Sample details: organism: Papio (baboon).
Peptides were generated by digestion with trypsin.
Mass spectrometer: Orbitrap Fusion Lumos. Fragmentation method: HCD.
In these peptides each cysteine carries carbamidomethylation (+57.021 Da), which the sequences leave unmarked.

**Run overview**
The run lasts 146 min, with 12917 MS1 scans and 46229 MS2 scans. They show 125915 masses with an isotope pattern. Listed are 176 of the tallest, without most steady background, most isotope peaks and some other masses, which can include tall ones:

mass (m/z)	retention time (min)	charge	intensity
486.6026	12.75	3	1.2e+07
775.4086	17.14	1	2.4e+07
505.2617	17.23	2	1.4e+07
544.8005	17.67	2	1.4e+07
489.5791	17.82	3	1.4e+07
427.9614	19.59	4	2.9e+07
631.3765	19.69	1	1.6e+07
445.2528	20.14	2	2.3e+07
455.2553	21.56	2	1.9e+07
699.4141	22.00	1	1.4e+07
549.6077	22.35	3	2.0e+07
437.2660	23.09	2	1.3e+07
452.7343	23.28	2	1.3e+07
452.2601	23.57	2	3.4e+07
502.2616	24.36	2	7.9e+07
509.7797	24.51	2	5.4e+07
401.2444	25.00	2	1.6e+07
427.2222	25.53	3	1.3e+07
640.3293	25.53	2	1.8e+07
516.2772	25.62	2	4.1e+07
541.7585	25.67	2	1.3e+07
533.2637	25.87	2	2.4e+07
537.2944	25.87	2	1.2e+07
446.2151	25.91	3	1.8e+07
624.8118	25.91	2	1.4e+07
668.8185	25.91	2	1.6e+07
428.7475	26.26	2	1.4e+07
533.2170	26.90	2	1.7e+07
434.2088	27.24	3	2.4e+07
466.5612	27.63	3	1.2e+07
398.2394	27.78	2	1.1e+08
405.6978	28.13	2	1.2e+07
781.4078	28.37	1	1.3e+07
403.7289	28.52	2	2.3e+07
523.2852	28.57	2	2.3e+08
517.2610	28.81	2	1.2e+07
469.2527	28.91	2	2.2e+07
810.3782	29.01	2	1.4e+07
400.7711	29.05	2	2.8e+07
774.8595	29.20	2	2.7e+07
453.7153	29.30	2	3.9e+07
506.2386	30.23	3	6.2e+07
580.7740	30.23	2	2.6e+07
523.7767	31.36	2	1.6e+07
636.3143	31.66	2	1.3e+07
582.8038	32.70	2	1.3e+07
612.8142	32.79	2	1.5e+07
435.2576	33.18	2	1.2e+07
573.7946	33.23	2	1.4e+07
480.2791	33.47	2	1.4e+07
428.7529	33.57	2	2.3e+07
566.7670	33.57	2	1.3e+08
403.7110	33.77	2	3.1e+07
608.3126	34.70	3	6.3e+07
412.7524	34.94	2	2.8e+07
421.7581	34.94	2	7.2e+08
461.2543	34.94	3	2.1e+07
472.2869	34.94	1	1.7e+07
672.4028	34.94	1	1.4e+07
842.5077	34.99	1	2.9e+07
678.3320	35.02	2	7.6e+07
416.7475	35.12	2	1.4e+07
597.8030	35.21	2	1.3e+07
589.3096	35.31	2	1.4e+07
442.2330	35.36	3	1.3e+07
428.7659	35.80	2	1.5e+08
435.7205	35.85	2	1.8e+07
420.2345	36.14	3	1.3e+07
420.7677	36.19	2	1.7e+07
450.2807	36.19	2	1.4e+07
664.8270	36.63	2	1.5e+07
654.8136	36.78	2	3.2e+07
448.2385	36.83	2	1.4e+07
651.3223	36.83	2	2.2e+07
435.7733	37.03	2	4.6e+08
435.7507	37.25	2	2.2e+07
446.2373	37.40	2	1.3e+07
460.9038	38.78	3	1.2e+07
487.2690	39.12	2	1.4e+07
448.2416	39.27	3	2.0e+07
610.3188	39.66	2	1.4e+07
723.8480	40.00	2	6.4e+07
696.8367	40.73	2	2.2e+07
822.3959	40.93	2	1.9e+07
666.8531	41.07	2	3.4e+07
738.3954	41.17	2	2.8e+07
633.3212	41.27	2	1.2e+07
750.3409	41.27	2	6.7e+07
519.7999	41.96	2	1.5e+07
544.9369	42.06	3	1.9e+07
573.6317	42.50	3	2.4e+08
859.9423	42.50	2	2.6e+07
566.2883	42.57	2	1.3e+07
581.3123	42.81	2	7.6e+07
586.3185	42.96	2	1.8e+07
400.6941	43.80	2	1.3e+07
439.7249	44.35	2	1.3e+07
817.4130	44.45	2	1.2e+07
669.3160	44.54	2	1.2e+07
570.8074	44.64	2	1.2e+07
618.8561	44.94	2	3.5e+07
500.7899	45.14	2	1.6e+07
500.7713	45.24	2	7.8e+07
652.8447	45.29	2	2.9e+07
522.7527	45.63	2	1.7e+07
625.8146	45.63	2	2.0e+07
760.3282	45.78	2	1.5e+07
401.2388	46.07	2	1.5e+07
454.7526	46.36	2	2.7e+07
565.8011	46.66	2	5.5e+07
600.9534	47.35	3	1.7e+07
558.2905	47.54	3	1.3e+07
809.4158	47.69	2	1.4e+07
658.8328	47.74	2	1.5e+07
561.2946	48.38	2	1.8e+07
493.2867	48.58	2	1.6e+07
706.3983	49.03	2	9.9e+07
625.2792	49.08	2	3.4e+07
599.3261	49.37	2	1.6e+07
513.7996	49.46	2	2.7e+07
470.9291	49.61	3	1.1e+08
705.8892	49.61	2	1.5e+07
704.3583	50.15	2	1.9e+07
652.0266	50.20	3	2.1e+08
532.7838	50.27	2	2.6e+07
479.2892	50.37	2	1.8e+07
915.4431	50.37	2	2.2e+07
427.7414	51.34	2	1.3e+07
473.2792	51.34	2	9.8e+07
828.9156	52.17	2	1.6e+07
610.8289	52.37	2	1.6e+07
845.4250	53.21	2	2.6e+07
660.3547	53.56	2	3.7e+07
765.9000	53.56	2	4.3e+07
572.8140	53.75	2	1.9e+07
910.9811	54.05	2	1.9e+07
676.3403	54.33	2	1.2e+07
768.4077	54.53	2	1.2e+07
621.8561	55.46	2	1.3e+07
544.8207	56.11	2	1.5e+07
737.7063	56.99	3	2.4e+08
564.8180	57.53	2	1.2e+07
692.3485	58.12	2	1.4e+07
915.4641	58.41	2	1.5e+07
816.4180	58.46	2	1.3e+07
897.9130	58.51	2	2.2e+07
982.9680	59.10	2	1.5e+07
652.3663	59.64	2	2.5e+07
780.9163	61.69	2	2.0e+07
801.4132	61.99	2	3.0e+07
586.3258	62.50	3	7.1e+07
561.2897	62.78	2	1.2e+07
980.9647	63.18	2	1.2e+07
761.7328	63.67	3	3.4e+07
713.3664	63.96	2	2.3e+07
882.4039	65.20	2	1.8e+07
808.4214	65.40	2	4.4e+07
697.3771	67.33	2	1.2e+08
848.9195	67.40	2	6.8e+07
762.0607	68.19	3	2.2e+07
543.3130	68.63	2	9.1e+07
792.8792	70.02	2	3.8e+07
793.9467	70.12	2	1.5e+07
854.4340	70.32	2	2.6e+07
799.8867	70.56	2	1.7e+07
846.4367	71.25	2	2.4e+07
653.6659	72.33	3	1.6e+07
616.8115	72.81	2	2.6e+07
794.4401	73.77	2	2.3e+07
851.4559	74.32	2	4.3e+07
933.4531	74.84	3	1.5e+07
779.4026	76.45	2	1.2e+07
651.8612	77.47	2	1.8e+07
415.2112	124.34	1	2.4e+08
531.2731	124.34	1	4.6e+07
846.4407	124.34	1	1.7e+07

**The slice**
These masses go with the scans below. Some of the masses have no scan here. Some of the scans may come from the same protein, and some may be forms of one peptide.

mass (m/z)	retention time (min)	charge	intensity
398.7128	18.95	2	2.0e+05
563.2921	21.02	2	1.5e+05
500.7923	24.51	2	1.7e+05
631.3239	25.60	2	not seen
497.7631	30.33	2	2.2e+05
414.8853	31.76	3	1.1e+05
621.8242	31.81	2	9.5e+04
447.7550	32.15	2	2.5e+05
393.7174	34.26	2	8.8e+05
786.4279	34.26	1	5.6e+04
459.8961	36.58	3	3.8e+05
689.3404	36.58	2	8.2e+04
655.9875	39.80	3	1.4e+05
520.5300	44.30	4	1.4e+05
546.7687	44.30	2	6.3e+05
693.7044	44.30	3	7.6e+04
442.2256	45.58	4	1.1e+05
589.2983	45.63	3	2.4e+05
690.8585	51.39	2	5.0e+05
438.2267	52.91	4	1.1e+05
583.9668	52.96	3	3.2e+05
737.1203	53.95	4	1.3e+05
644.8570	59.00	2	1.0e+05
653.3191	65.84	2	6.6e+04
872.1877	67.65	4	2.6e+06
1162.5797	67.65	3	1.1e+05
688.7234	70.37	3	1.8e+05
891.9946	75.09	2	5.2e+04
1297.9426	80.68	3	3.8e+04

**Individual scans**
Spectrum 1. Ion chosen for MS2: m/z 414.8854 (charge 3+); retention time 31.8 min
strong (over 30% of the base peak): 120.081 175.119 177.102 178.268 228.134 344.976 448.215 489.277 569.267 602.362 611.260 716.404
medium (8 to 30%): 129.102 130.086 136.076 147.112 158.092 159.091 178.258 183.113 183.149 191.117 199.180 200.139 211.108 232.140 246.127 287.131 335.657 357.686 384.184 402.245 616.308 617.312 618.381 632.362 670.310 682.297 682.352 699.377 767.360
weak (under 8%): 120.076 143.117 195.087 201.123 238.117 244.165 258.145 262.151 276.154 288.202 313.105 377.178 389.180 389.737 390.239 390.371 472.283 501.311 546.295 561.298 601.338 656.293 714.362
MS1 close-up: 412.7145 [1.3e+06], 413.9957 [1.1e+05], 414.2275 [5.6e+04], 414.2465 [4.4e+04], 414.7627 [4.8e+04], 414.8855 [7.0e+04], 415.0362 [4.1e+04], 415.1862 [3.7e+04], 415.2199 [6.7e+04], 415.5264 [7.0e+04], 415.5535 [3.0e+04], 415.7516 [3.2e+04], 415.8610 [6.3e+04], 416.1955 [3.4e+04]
Best match: ARPEDIISEGR
Match probability: 0.90
Peak labels: y(1)-NH3 158.092, y(1) 175.119, y(2) 232.140, y(4) 448.215, y(5) 561.298, b(5) 569.267, b(6) 682.352

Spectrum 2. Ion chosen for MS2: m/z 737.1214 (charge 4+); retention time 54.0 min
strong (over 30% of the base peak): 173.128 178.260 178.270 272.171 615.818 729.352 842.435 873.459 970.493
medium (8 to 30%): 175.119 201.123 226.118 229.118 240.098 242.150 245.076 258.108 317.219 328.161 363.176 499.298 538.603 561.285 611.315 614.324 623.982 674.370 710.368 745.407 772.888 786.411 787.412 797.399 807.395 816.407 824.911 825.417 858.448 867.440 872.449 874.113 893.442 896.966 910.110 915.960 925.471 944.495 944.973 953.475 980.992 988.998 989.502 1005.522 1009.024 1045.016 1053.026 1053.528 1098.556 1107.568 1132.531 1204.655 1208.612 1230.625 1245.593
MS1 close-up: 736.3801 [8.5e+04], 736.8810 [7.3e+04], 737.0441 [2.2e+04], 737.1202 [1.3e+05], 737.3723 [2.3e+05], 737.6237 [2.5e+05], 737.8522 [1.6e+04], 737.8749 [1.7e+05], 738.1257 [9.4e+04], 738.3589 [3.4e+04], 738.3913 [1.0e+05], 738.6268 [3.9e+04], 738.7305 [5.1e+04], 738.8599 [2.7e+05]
Best match: SLQEVDEQPQHPLHVTYAGAALDELGK
Match probability: 0.90
Peak labels: a(2) 173.128, b(2) 201.123, y(3) 317.219, internal PQH 363.176, y(5) 561.285, y(6) 674.370, internal PQHPLH 710.368, y(7) 745.407, y(9) 873.459, y(10) 944.495, y(26)(3+) 953.475, y(19)(2+) 1009.024, y(11) 1107.568, y(12) 1208.612

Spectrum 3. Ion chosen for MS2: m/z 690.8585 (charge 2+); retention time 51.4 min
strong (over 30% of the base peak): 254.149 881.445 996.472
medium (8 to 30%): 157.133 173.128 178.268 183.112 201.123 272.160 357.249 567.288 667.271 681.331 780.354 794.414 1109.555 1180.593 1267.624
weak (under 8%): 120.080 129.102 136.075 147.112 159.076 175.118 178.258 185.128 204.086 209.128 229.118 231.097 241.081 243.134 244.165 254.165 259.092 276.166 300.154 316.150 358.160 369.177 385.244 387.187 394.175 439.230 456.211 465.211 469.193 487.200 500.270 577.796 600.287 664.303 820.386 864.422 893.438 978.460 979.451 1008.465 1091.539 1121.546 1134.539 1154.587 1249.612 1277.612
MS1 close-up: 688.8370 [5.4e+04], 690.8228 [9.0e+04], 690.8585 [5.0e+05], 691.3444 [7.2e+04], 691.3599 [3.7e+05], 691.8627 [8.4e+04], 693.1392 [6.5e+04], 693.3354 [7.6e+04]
Best match: ISAIDSLNQYTR
Match probability: 0.99
Peak labels: Imm-Y 136.075, internal AI-CO 157.133, internal SA 159.076, a(2) 173.128, y(1) 175.118, b(2)-H2O 183.112, internal AI 185.128, b(2) 201.123, internal ID 229.118, a(3) 244.165, b(3)-H2O 254.149, b(3) 272.160, y(2) 276.166, internal AID 300.154, internal IDS 316.150, a(4) 357.249, b(4) 385.244, internal SAID 387.187, y(3) 439.230, b(5) 500.270, y(4) 567.288, y(5)-NH3 664.303, y(5) 681.331, y(6) 794.414, y(7)-NH3 864.422, y(7) 881.445, y(8)-H2O 978.460, y(8)-NH3 979.451, y(8) 996.472, y(9)-H2O 1091.539, y(9) 1109.555, y(10) 1180.593, y(11)-H2O 1249.612, y(11) 1267.624

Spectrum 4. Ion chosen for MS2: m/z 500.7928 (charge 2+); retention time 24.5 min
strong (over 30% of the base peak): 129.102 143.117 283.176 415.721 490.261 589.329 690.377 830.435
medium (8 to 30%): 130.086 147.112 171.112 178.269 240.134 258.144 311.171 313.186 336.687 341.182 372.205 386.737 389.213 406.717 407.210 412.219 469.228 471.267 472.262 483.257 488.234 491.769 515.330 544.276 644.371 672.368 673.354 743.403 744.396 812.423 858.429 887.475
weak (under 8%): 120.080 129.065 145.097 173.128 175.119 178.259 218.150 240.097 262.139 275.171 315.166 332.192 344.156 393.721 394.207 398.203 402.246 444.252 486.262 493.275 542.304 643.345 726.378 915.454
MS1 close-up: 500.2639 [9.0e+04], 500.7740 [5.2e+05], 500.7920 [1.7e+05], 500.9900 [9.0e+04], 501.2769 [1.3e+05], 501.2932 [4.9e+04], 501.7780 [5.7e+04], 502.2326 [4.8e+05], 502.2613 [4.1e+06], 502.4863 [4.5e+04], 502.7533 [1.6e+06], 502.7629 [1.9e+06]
Best match: IDKELINR
Match probability: 0.90
Peak labels: y(1) 175.119, y(6)(2+) 386.737, y(3) 402.246, y(7)(2+) 444.252, b(4)-NH3 469.228, b(4) 486.262, y(4) 515.330, y(5) 644.371

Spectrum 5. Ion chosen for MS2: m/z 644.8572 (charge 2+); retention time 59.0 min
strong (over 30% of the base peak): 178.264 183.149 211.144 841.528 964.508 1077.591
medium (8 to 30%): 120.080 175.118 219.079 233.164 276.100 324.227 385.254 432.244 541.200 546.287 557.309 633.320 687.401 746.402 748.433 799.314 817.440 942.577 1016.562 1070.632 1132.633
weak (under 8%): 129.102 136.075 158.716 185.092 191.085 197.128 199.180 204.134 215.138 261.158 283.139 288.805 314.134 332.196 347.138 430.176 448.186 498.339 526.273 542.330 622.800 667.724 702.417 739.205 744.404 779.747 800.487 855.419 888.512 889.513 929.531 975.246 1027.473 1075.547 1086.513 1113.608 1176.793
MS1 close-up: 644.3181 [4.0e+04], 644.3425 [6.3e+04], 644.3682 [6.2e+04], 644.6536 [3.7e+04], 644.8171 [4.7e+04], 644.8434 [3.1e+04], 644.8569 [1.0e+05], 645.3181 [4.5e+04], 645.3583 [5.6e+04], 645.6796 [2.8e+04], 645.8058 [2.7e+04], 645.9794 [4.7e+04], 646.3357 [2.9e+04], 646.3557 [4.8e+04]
Best match: M[Oxidation]AGATPVFIPLR
Match probability: 0.99
Peak labels: Imm-F 120.080, y(1) 175.118, a(2) 191.085, b(2) 219.079, b(3) 276.100, b(4)-CH4SO 283.139, internal IPL 324.227, b(4) 347.138, y(3) 385.254, b(5)-H2O 430.176, b(5) 448.186, y(4) 498.339, y(7) 841.528, y(8) 942.577, y(10) 1070.632

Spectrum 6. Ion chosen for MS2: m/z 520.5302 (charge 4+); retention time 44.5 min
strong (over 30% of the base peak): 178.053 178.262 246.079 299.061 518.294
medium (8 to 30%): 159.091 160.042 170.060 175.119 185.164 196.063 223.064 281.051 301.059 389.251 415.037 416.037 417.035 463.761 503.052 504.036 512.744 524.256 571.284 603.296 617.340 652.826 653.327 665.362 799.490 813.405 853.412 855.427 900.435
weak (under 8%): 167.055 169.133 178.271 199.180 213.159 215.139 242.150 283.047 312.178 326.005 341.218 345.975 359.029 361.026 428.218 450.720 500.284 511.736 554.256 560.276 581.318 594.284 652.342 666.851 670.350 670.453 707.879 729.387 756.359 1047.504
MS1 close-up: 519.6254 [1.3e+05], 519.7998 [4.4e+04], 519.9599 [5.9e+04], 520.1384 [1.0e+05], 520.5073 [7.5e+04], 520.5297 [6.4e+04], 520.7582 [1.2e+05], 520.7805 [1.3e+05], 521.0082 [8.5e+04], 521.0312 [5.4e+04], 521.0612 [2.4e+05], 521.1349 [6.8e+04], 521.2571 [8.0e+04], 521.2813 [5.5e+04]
Best match: VLQYHKPVQASYFETLR
Match probability: 0.90
Peak labels: y(1) 175.119, a(2) 185.164, b(2) 213.159, b(3) 341.218, y(3) 389.251, y(4)-H2O 500.284, y(4) 518.294, b(11)-H2O(2+) 617.340, y(5) 665.362, b(12)(2+) 707.879

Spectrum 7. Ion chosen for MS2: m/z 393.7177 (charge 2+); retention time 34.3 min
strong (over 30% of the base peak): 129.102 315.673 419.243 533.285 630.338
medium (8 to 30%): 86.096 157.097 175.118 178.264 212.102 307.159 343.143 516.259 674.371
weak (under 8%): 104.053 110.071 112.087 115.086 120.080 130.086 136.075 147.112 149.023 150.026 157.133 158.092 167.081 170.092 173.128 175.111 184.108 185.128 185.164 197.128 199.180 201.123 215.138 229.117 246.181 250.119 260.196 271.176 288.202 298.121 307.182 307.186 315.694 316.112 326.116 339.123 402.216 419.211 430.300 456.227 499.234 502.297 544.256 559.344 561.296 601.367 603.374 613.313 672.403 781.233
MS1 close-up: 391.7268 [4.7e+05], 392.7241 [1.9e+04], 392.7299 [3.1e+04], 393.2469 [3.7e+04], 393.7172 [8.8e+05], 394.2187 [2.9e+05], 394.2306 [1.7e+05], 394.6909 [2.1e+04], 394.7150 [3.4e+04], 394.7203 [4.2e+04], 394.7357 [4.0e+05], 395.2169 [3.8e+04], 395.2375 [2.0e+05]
Best match: GVPNMLR
Match probability: 0.99
Peak labels: Imm-L/I 86.096, Imm-M 104.053, Imm-R-NH3 112.087, a(2) 129.102, b(2) 157.097, y(1)-NH3 158.092, y(1) 175.118, internal PN-CO 184.108, internal VP 197.128, internal PN 212.102, y(2)-NH3 271.176, y(2) 288.202, y(5)-NH3(2+) 307.159, y(5)(2+) 315.673, internal PNM 343.143, y(3)-NH3 402.216, y(3) 419.243, internal PNML 456.227, b(5) 499.234, y(4)-NH3 516.259, y(4) 533.285, y(5)-NH3 613.313, y(5) 630.338

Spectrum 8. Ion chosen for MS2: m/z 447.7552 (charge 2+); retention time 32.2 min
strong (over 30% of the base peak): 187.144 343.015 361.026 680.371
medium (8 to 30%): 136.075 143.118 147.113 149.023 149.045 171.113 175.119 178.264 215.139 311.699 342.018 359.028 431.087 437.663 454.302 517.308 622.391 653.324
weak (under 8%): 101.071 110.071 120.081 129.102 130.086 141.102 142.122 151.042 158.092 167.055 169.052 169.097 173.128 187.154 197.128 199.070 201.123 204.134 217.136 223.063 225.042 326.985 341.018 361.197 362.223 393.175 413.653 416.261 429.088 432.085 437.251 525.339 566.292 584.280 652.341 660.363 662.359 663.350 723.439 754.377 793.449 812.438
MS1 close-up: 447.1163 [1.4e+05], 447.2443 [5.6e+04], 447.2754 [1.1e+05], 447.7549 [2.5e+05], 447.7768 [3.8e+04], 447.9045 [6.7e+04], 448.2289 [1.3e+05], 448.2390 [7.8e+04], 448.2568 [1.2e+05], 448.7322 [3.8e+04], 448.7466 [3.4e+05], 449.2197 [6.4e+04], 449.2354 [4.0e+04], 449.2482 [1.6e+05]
Best match: TLYTQIR
Match probability: 0.99
Peak labels: Imm-Q 101.071, Imm-Y 136.075, y(1)-NH3 158.092, y(1) 175.119, a(2) 187.144, b(2)-H2O 197.128, b(2) 215.139, internal YTQ 393.175, y(3) 416.261, y(4) 517.308, y(5)-H2O 662.359, y(5)-NH3 663.350, y(5) 680.371, y(6) 793.449

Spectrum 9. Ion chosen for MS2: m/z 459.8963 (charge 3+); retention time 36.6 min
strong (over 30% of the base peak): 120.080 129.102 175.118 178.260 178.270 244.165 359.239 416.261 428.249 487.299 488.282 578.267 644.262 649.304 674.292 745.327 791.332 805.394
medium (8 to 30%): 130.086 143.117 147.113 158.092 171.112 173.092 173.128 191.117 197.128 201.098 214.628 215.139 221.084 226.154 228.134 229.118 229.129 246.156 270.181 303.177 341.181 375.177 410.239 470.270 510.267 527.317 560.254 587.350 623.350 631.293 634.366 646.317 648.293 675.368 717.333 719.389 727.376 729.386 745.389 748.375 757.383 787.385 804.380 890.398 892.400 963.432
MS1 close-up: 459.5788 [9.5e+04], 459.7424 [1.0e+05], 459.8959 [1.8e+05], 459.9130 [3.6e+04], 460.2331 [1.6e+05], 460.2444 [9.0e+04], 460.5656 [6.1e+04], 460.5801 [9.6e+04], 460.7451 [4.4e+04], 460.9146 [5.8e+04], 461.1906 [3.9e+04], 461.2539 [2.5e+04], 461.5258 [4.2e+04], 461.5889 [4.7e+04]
Best match: ERNEDFVEIAR
Match probability: 0.99
Peak labels: Imm-F 120.080, y(1)-NH3 158.092, y(1) 175.118, y(2)-NH3 229.129, y(2) 246.156, y(3) 359.239, y(4)-H2O 470.270, y(4) 488.282, y(5) 587.350, b(5) 644.262, b(6) 791.332, b(7) 890.398

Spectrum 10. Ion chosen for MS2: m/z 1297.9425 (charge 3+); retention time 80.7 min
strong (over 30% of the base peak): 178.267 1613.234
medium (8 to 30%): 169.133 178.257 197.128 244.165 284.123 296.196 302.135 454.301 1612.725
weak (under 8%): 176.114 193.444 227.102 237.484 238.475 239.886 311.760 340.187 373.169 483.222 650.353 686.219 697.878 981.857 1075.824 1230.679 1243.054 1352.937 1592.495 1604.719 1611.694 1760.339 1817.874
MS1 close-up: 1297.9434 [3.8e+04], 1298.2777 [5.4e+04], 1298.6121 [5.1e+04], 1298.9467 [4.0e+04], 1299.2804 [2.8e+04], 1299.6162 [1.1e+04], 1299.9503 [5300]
Best match: ETAAPVVPELSSDIDSSNFDDIEDDKGDVETFPIPK
Match probability: 0.60
Peak labels: y(2) 244.165, b(3)-H2O 284.123, internal PVV 296.196, b(3) 302.135, internal PEL 340.187, b(4) 373.169, y(4) 454.301, b(7)-H2O 650.353, y(11) 1230.679, y(29)(2+) 1612.725, y(29)(2+) 13C 1613.234, y(32)(2+) 1760.339, y(16) 1817.874

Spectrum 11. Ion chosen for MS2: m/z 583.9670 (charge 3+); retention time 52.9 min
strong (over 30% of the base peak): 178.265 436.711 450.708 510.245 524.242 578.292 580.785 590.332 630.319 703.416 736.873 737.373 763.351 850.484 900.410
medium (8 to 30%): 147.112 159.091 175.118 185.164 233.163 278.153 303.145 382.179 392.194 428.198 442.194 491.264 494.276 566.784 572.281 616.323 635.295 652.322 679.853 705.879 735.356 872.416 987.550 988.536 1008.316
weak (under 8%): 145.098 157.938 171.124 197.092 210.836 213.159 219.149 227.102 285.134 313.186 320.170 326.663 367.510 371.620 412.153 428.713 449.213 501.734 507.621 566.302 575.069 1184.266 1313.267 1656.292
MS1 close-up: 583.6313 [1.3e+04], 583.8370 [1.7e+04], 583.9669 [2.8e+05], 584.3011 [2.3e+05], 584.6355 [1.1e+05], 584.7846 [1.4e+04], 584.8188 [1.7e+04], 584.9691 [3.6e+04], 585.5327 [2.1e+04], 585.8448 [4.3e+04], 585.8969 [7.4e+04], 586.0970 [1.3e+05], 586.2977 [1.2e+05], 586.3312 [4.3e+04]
Best match: YREWQHFLVVNMK
Match probability: 0.99
Peak labels: y(1) 147.112, Imm-W 159.091, internal LV-CO 185.164, internal LV 213.159, y(2) 278.153, internal HF 285.134, b(2)-NH3 303.145, internal VVN 313.186, b(2) 320.170, b(5)(2+) 382.179, y(3) 392.194, b(6)-NH3(2+) 442.194, b(3) 449.213, b(6)(2+) 450.708, y(4) 491.264, y(8)(2+) 494.276, b(7)(2+) 524.242, p-NH3(3+) 578.292, b(8)(2+) 580.785, y(5) 590.332, b(9)(2+) 630.319, b(4) 635.295, b(10)(2+) 679.853, y(6) 703.416, a(5) 735.356, b(11)(2+) 736.873, b(11)(2+) 13C 737.373, b(5) 763.351, y(7) 850.484, a(6) 872.416, b(6) 900.410, y(8) 987.550

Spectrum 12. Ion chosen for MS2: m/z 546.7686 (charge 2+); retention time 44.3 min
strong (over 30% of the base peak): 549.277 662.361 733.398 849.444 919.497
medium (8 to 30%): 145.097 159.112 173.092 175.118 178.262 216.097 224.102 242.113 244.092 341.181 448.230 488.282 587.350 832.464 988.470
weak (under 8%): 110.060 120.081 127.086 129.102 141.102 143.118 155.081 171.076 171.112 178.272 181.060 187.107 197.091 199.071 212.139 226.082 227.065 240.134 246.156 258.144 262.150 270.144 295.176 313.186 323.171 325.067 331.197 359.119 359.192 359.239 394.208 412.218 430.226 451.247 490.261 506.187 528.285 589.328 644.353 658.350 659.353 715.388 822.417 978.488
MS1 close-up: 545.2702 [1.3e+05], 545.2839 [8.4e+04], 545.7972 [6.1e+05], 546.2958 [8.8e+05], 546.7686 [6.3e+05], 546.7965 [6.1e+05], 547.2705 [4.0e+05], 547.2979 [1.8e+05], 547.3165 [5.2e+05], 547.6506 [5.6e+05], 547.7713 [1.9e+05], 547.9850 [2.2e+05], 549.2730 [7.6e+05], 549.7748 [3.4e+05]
Compared with scan 9, the neutral mass is about 285.14 Da lighter. Recurring here: that scan's y(1), y(2), y(3), y(4) and y(5). Moved by the same mass: scan 9's b(5) to 359.119 (b(3) here), b(6) to 506.187 (b(4) here).
Best match: NEDFVEIAR
Match probability: 0.99
Peak labels: Imm-F 120.081, y(1) 175.118, a(2) 216.097, b(2)-H2O 226.082, b(2)-NH3 227.065, b(2) 244.092, y(2) 246.156, b(3) 359.119, y(3) 359.239, y(4) 488.282, b(4) 506.187, y(5) 587.350, y(7) 849.444, y(8) 978.488
Further peaks fit a co-eluting peptide: ATSVALTWSR/2 at m/z 546.30, with b(2) 173.092, y(2) 262.150, b(4) 359.192, b(5) 430.226, y(3) 448.230, y(4) 549.277, y(5) 662.361, y(6) 733.398, y(7) 832.464, y(8) 919.497

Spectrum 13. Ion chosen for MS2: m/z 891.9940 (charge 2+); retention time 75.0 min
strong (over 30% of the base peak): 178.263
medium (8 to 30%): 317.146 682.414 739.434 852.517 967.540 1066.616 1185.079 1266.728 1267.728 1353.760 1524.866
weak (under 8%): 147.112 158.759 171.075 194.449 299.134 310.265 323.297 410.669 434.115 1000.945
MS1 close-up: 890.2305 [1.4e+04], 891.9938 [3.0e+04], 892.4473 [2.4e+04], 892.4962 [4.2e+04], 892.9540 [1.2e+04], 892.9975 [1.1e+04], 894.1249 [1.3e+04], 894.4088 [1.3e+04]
Best match: STAGLSSLVDLGPPLVEK
Match probability: 0.99
Peak labels: y(1) 147.112, b(2)-H2O 171.075, b(4)-H2O 299.134, b(4) 317.146, y(6) 682.414, y(7) 739.434, y(8) 852.517, y(9) 967.540, y(10) 1066.616, y(12) 1266.728, y(12) 13C 1267.728, y(13) 1353.760

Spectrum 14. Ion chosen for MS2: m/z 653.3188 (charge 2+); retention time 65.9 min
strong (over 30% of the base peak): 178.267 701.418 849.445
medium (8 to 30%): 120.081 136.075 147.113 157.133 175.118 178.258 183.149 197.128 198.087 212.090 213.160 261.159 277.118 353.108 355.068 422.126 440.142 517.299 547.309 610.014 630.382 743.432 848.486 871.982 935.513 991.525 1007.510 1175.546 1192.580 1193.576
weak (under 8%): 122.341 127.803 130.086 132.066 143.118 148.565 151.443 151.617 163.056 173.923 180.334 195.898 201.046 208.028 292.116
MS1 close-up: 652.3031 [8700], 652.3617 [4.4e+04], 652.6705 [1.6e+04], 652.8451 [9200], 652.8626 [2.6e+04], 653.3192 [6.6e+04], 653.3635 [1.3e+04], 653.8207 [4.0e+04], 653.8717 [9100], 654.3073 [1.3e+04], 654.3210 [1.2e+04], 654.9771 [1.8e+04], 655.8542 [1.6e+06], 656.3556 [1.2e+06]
Best match: [Gln->pyro-Glu]-QDGSSFALEQLK
Match probability: 0.99
Peak labels: Imm-F 120.081, y(1)-NH3 130.086, y(1) 147.113, b(4)-H2O 353.108, b(5)-H2O 440.142, y(4) 517.299, y(5) 630.382, y(6) 701.418, y(7) 848.486, y(8) 935.513

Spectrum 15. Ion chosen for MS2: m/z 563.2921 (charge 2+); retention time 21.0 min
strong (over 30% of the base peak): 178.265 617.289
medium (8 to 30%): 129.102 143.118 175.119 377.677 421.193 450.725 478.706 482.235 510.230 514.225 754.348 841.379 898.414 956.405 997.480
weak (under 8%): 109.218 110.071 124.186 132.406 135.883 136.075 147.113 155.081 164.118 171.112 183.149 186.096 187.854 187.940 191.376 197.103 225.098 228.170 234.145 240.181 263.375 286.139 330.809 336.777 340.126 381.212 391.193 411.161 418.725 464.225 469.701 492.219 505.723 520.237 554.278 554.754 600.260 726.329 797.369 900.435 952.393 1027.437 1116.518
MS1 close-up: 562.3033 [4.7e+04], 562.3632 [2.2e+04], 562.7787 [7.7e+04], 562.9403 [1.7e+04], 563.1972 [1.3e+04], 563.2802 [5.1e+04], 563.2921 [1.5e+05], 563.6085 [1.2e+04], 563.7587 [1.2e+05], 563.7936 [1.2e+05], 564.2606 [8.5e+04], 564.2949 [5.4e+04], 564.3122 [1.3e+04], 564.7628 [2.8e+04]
Best match: unassigned

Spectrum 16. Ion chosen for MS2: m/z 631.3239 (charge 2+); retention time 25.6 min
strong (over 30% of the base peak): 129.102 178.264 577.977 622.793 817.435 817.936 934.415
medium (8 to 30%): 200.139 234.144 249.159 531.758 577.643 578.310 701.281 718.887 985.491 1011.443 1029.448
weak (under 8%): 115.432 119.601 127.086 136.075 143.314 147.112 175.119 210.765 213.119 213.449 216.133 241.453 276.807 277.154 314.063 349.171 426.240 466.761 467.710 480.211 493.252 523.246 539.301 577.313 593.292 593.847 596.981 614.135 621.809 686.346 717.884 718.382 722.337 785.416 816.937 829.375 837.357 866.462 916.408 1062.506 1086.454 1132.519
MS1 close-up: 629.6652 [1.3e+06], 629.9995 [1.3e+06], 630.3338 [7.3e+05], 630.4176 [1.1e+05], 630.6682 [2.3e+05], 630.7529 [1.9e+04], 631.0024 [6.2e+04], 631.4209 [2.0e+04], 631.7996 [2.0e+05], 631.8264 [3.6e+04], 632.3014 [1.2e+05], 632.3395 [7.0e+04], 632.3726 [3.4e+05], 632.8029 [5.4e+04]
Best match: unknown

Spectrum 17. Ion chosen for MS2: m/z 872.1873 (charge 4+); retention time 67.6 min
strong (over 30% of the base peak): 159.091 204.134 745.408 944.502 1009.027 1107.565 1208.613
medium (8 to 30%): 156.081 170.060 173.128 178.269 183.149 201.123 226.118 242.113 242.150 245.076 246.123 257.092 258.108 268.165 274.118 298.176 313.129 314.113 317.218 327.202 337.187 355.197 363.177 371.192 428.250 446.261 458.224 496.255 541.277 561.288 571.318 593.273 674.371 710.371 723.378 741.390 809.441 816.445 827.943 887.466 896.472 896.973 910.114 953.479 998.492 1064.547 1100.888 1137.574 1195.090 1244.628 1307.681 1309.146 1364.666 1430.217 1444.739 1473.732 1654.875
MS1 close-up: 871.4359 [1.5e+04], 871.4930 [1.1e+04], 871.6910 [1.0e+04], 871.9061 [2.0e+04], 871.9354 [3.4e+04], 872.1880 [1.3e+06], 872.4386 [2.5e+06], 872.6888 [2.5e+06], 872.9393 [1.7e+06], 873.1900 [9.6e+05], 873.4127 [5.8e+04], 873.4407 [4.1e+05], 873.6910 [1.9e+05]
Relative to scan 2, the neutral mass is about 540.26 Da heavier. Shared peaks include scan 2's y(5), y(6), y(7), y(10), y(11), y(12), y(19)(2+) and y(26)(3+). Shifted by that mass: that scan's b(2) to 741.390 (b(7) here).
Best match: WSGPLSLQEVDEQPQHPLHVTYAGAALDELGK
Match probability: 0.99
Peak labels: Imm-W 159.091, internal LS-CO 173.128, internal LS 201.123, y(2) 204.134, internal QP 226.118, internal SGP 242.113, internal LQ 242.150, internal DE 245.076, a(2) 246.123, internal QE 258.108, internal GPL 268.165, b(2) 274.118, internal PLS 298.176, b(3)-H2O 313.129, y(3) 317.218, internal SGPL 355.197, internal PQH 363.177, internal LQE 371.192, y(4)-H2O 428.250, y(4) 446.261, internal SLQE 458.224, b(5) 541.277, y(5) 561.288, y(6) 674.371, internal PQHPLH 710.371, b(7)-H2O 723.378, b(7) 741.390, y(7) 745.408, y(8) 816.445, y(16)(2+) 827.943, y(17)-H2O(2+) 887.466, y(17)(2+) 896.472, y(17)(2+) 13C 896.973, y(10) 944.502, y(26)(3+) 953.479, b(9) 998.492, y(19)(2+) 1009.027, y(20)-NH3(2+) 1064.547, y(11) 1107.565, y(21)(2+) 1137.574, y(22)(2+) 1195.090, y(12) 1208.613, y(23)(2+) 1244.628, y(13) 1307.681, y(24)(2+) 1309.146, y(25)-NH3(2+) 1364.666, y(14) 1444.739, y(16) 1654.875

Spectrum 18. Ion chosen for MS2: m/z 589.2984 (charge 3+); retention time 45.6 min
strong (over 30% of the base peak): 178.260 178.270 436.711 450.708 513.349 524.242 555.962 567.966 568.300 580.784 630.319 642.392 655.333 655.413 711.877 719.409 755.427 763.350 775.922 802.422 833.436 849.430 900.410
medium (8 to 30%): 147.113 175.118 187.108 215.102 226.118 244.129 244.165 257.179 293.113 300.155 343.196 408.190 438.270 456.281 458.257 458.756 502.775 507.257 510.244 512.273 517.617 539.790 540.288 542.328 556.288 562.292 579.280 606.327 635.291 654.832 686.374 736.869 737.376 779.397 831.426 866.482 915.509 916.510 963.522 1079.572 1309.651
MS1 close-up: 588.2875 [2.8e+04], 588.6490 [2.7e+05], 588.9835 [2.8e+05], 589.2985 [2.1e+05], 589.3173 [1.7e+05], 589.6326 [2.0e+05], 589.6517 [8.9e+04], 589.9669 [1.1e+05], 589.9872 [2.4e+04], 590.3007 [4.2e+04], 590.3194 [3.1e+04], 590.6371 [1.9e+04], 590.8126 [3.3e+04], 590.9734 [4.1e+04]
Relative to scan 11, the neutral mass is about 15.99 Da heavier. Shared peaks include that scan's b(5), b(6), b(6)(2+), b(7)(2+), b(8)(2+), b(9)(2+), b(11)(2+) and y(1). Moved by the same mass: scan 11's y(3) to 408.190, y(4) to 507.257, y(5) to 606.327, y(6) to 719.409, y(7) to 866.482.
Best match: YREWQHFLVVNM[Oxidation]K
Match probability: 0.99
Peak labels: y(1) 147.113, y(3) 408.190, b(6)(2+) 450.708, y(4) 507.257, b(7)(2+) 524.242, y(5)-CH4SO 542.328, p-CH4SO(3+) 567.966, p-CH4SO(3+) 13C 568.300, b(8)(2+) 580.784, y(5) 606.327, b(9)(2+) 630.319, b(4) 635.291, y(6)-CH4SO 655.413, y(6) 719.409, b(11)(2+) 736.869, b(11)(2+) 13C 737.376, b(5) 763.350, y(7) 866.482, b(6) 900.410
Further peaks fit a co-eluting peptide: VDKITEYLCEPLRK/3 at m/z 588.65, with b(2) 215.102, b(3) 343.196, b(4) 456.281, y(4) 513.349, y(5) 642.392, b(6) 686.374, y(6) 802.422, b(7) 849.430, y(7) 915.509

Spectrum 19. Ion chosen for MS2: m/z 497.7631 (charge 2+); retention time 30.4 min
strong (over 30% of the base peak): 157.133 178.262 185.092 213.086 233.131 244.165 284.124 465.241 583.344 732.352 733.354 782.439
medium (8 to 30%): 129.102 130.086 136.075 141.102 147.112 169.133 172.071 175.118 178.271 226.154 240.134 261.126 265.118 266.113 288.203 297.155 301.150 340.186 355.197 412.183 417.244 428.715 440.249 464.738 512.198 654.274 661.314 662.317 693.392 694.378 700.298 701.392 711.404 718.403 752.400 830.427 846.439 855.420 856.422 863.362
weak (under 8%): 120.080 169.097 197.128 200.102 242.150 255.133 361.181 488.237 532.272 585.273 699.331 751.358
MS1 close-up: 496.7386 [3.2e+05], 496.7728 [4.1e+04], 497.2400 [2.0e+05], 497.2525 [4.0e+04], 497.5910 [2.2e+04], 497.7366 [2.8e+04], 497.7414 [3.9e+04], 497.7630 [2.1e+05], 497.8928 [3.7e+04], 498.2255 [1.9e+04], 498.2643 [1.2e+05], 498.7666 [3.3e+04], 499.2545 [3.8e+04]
Best match: DPAQPLEPK
Match probability: 0.99
Peak labels: y(1)-H2O 129.102, y(1)-NH3 130.086, internal PA-CO 141.102, y(1) 147.112, internal PA 169.097, a(2) 185.092, internal AQ 200.102, b(2) 213.086, y(2)-H2O 226.154, y(2) 244.165, b(3)-H2O 266.113, b(3) 284.124, internal PAQ 297.155, internal PLE 340.186, y(3)-H2O 355.197, b(4) 412.183, y(8)(2+) 440.249, y(5) 583.344, y(6)-H2O 693.392, y(6)-NH3 694.378, y(6) 711.404, b(7)-H2O 733.354, b(7) 751.358, y(7) 782.439
Further peaks fit a co-eluting peptide: M[Oxidation]LAEDELR/2 at m/z 496.74, with y(1) 175.118, b(2) 261.126, y(2) 288.203, y(3) 417.244, y(4) 532.272, y(5) 661.314, y(6) 732.352

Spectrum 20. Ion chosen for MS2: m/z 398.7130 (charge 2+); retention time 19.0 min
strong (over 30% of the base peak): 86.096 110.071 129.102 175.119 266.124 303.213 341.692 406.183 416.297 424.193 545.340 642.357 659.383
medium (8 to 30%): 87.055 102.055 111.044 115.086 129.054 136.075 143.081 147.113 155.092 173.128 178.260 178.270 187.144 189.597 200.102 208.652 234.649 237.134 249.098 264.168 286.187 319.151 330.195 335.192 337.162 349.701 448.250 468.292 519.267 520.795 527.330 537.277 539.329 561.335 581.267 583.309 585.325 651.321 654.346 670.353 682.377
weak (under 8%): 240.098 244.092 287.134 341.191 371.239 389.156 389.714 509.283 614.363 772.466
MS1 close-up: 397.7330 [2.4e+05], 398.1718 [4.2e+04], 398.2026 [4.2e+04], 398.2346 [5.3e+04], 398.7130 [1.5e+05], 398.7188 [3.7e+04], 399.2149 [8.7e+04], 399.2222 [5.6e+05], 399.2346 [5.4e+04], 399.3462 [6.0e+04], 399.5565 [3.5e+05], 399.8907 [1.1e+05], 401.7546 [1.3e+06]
Best match: AAATFTSK
Match probability: 0.90
Peak labels: a(2) 115.086, y(1)-H2O 129.102, b(2) 143.081, y(1) 147.113, y(3) 335.192, y(5) 583.309, y(6) 654.346
Further peaks fit a co-eluting peptide: HQASINELKR/3 at m/z 399.22, with y(1) 175.119, b(2) 266.124, y(2) 303.213, b(3) 337.162, y(3) 416.297, b(4) 424.193, b(5) 537.277, y(4) 545.340, b(6) 651.321, y(5) 659.383, y(6) 772.466

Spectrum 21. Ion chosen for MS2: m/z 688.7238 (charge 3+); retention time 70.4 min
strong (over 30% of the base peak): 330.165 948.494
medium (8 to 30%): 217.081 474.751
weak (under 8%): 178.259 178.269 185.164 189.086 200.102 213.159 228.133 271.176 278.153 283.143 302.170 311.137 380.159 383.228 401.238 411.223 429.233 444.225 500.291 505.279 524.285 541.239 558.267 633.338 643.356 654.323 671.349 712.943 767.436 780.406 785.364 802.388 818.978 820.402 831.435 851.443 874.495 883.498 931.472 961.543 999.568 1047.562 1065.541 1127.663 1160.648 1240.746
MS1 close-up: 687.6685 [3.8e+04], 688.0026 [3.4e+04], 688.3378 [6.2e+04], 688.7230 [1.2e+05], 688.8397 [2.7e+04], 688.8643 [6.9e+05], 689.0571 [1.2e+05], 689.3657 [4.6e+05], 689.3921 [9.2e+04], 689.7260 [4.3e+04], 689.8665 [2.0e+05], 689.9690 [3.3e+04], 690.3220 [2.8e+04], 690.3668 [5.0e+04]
Best match: AAGVEPDAILKPELLSAIEK
Match probability: 0.90
Peak labels: b(3) 200.102, y(9)(2+) 500.291, y(13)(2+) 712.943, y(15)(2+) 818.978, y(16)-H2O(2+) 874.495, y(16)(2+) 883.498, y(18)(2+) 961.543, y(9) 999.568, y(10) 1127.663, y(11) 1240.746

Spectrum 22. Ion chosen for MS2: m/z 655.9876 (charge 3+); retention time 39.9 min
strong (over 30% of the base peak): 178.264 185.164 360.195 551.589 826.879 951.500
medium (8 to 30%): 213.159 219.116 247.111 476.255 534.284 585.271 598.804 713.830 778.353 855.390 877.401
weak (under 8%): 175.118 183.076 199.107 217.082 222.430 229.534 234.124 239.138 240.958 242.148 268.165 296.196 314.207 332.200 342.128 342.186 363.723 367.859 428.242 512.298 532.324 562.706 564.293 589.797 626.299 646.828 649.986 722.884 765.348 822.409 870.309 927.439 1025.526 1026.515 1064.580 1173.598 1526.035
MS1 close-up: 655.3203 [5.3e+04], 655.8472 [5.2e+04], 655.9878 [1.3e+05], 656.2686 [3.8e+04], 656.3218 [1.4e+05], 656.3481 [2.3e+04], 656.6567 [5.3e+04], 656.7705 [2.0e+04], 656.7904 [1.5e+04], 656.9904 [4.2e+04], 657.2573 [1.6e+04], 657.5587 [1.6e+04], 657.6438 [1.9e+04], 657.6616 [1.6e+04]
Best match: LVTPEDDEPDELRPGQR
Match probability: 0.99
Peak labels: y(1) 175.118, a(2) 185.164, internal TP 199.107, b(2) 213.159, b(3)-H2O 296.196, b(3) 314.207, internal PED 342.128, y(3)-H2O 342.186, y(3) 360.195, y(6)(2+) 363.723, y(7)(2+) 428.242, y(9)(2+) 534.284, y(14)(3+) 551.589, y(15)(3+) 585.271, y(10)-H2O(2+) 589.797, y(10)(2+) 598.804, p-H2O(3+) 649.986, y(12)(2+) 713.830, y(13)(2+) 778.353, y(14)(2+) 826.879, y(15)(2+) 877.401

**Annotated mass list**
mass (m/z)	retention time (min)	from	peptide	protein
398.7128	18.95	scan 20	AAATFTSK	UQCR10
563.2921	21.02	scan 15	unknown	-
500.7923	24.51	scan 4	IDKELINR	WARS1
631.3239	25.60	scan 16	unknown	-
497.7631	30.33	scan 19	DPAQPLEPK	SYNJ1
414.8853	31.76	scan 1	ARPEDIISEGR	MPST
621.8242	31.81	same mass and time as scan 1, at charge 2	ARPEDIISEGR	MPST
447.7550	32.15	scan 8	TLYTQIR	GPS1
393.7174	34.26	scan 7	GVPNMLR	Cytochrome b-c1 complex subunit 8 (A0A2I3M0V4)
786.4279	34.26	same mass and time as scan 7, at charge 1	GVPNMLR	Cytochrome b-c1 complex subunit 8 (A0A2I3M0V4)
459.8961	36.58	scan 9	ERNEDFVEIAR	SYNJ1
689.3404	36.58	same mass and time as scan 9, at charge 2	ERNEDFVEIAR	SYNJ1
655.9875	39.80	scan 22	LVTPEDDEPDELRPGQR	VAC14
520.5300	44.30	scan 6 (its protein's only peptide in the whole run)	VLQYHKPVQASYFETLR	diphosphoinositol-polyphosphate diphosphatase (A0A8I5NX50) (rests on one peptide)
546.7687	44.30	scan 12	NEDFVEIAR	SYNJ1
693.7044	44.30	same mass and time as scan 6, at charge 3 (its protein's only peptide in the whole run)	VLQYHKPVQASYFETLR	diphosphoinositol-polyphosphate diphosphatase (A0A8I5NX50) (rests on one peptide)
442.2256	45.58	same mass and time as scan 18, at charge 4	YREWQHFLVVNM[Oxidation]K	PEBP1
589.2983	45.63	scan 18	YREWQHFLVVNM[Oxidation]K	PEBP1
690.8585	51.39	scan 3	ISAIDSLNQYTR	KYAT3
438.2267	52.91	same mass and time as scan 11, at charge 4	YREWQHFLVVNMK	PEBP1
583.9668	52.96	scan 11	YREWQHFLVVNMK	PEBP1
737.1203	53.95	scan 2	SLQEVDEQPQHPLHVTYAGAALDELGK	PEBP1
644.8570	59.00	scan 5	M[Oxidation]AGATPVFIPLR	KYAT3
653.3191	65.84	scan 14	[Gln->pyro-Glu]-QDGSSFALEQLK	HIBCH
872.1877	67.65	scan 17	WSGPLSLQEVDEQPQHPLHVTYAGAALDELGK	PEBP1
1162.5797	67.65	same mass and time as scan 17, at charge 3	WSGPLSLQEVDEQPQHPLHVTYAGAALDELGK	PEBP1
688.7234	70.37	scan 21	AAGVEPDAILKPELLSAIEK	UBXN6
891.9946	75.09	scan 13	STAGLSSLVDLGPPLVEK	KIAA1217 (A0A2I3MMC1)
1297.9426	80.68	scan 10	ETAAPVVPELSSDIDSSNFDDIEDDKGDVETFPIPK (uncertain)	ROCK2, if the peptide is right

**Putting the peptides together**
- Scans 2, 11, 17 and 18: 3 peptides of Phosphatidylethanolamine-binding protein 1 (PEBP1, A0A2I3LVY0, Papio anubis). These scans cover residues 8-39 and 81-93 of its 187 residues.
- Scans 3 and 5: 2 peptides of Kynurenine--oxoglutarate transaminase 3 (KYAT3, A0A096NBE6, Papio anubis). These scans cover residues 88-99 and 168-179 of its 454 residues.
- Scans 9, 12 and 19: 3 peptides of Synaptojanin-1 (SYNJ1, A0A2I3MT38, Papio anubis). These scans cover residues 777-787 and 1176-1184 of its 1389 residues.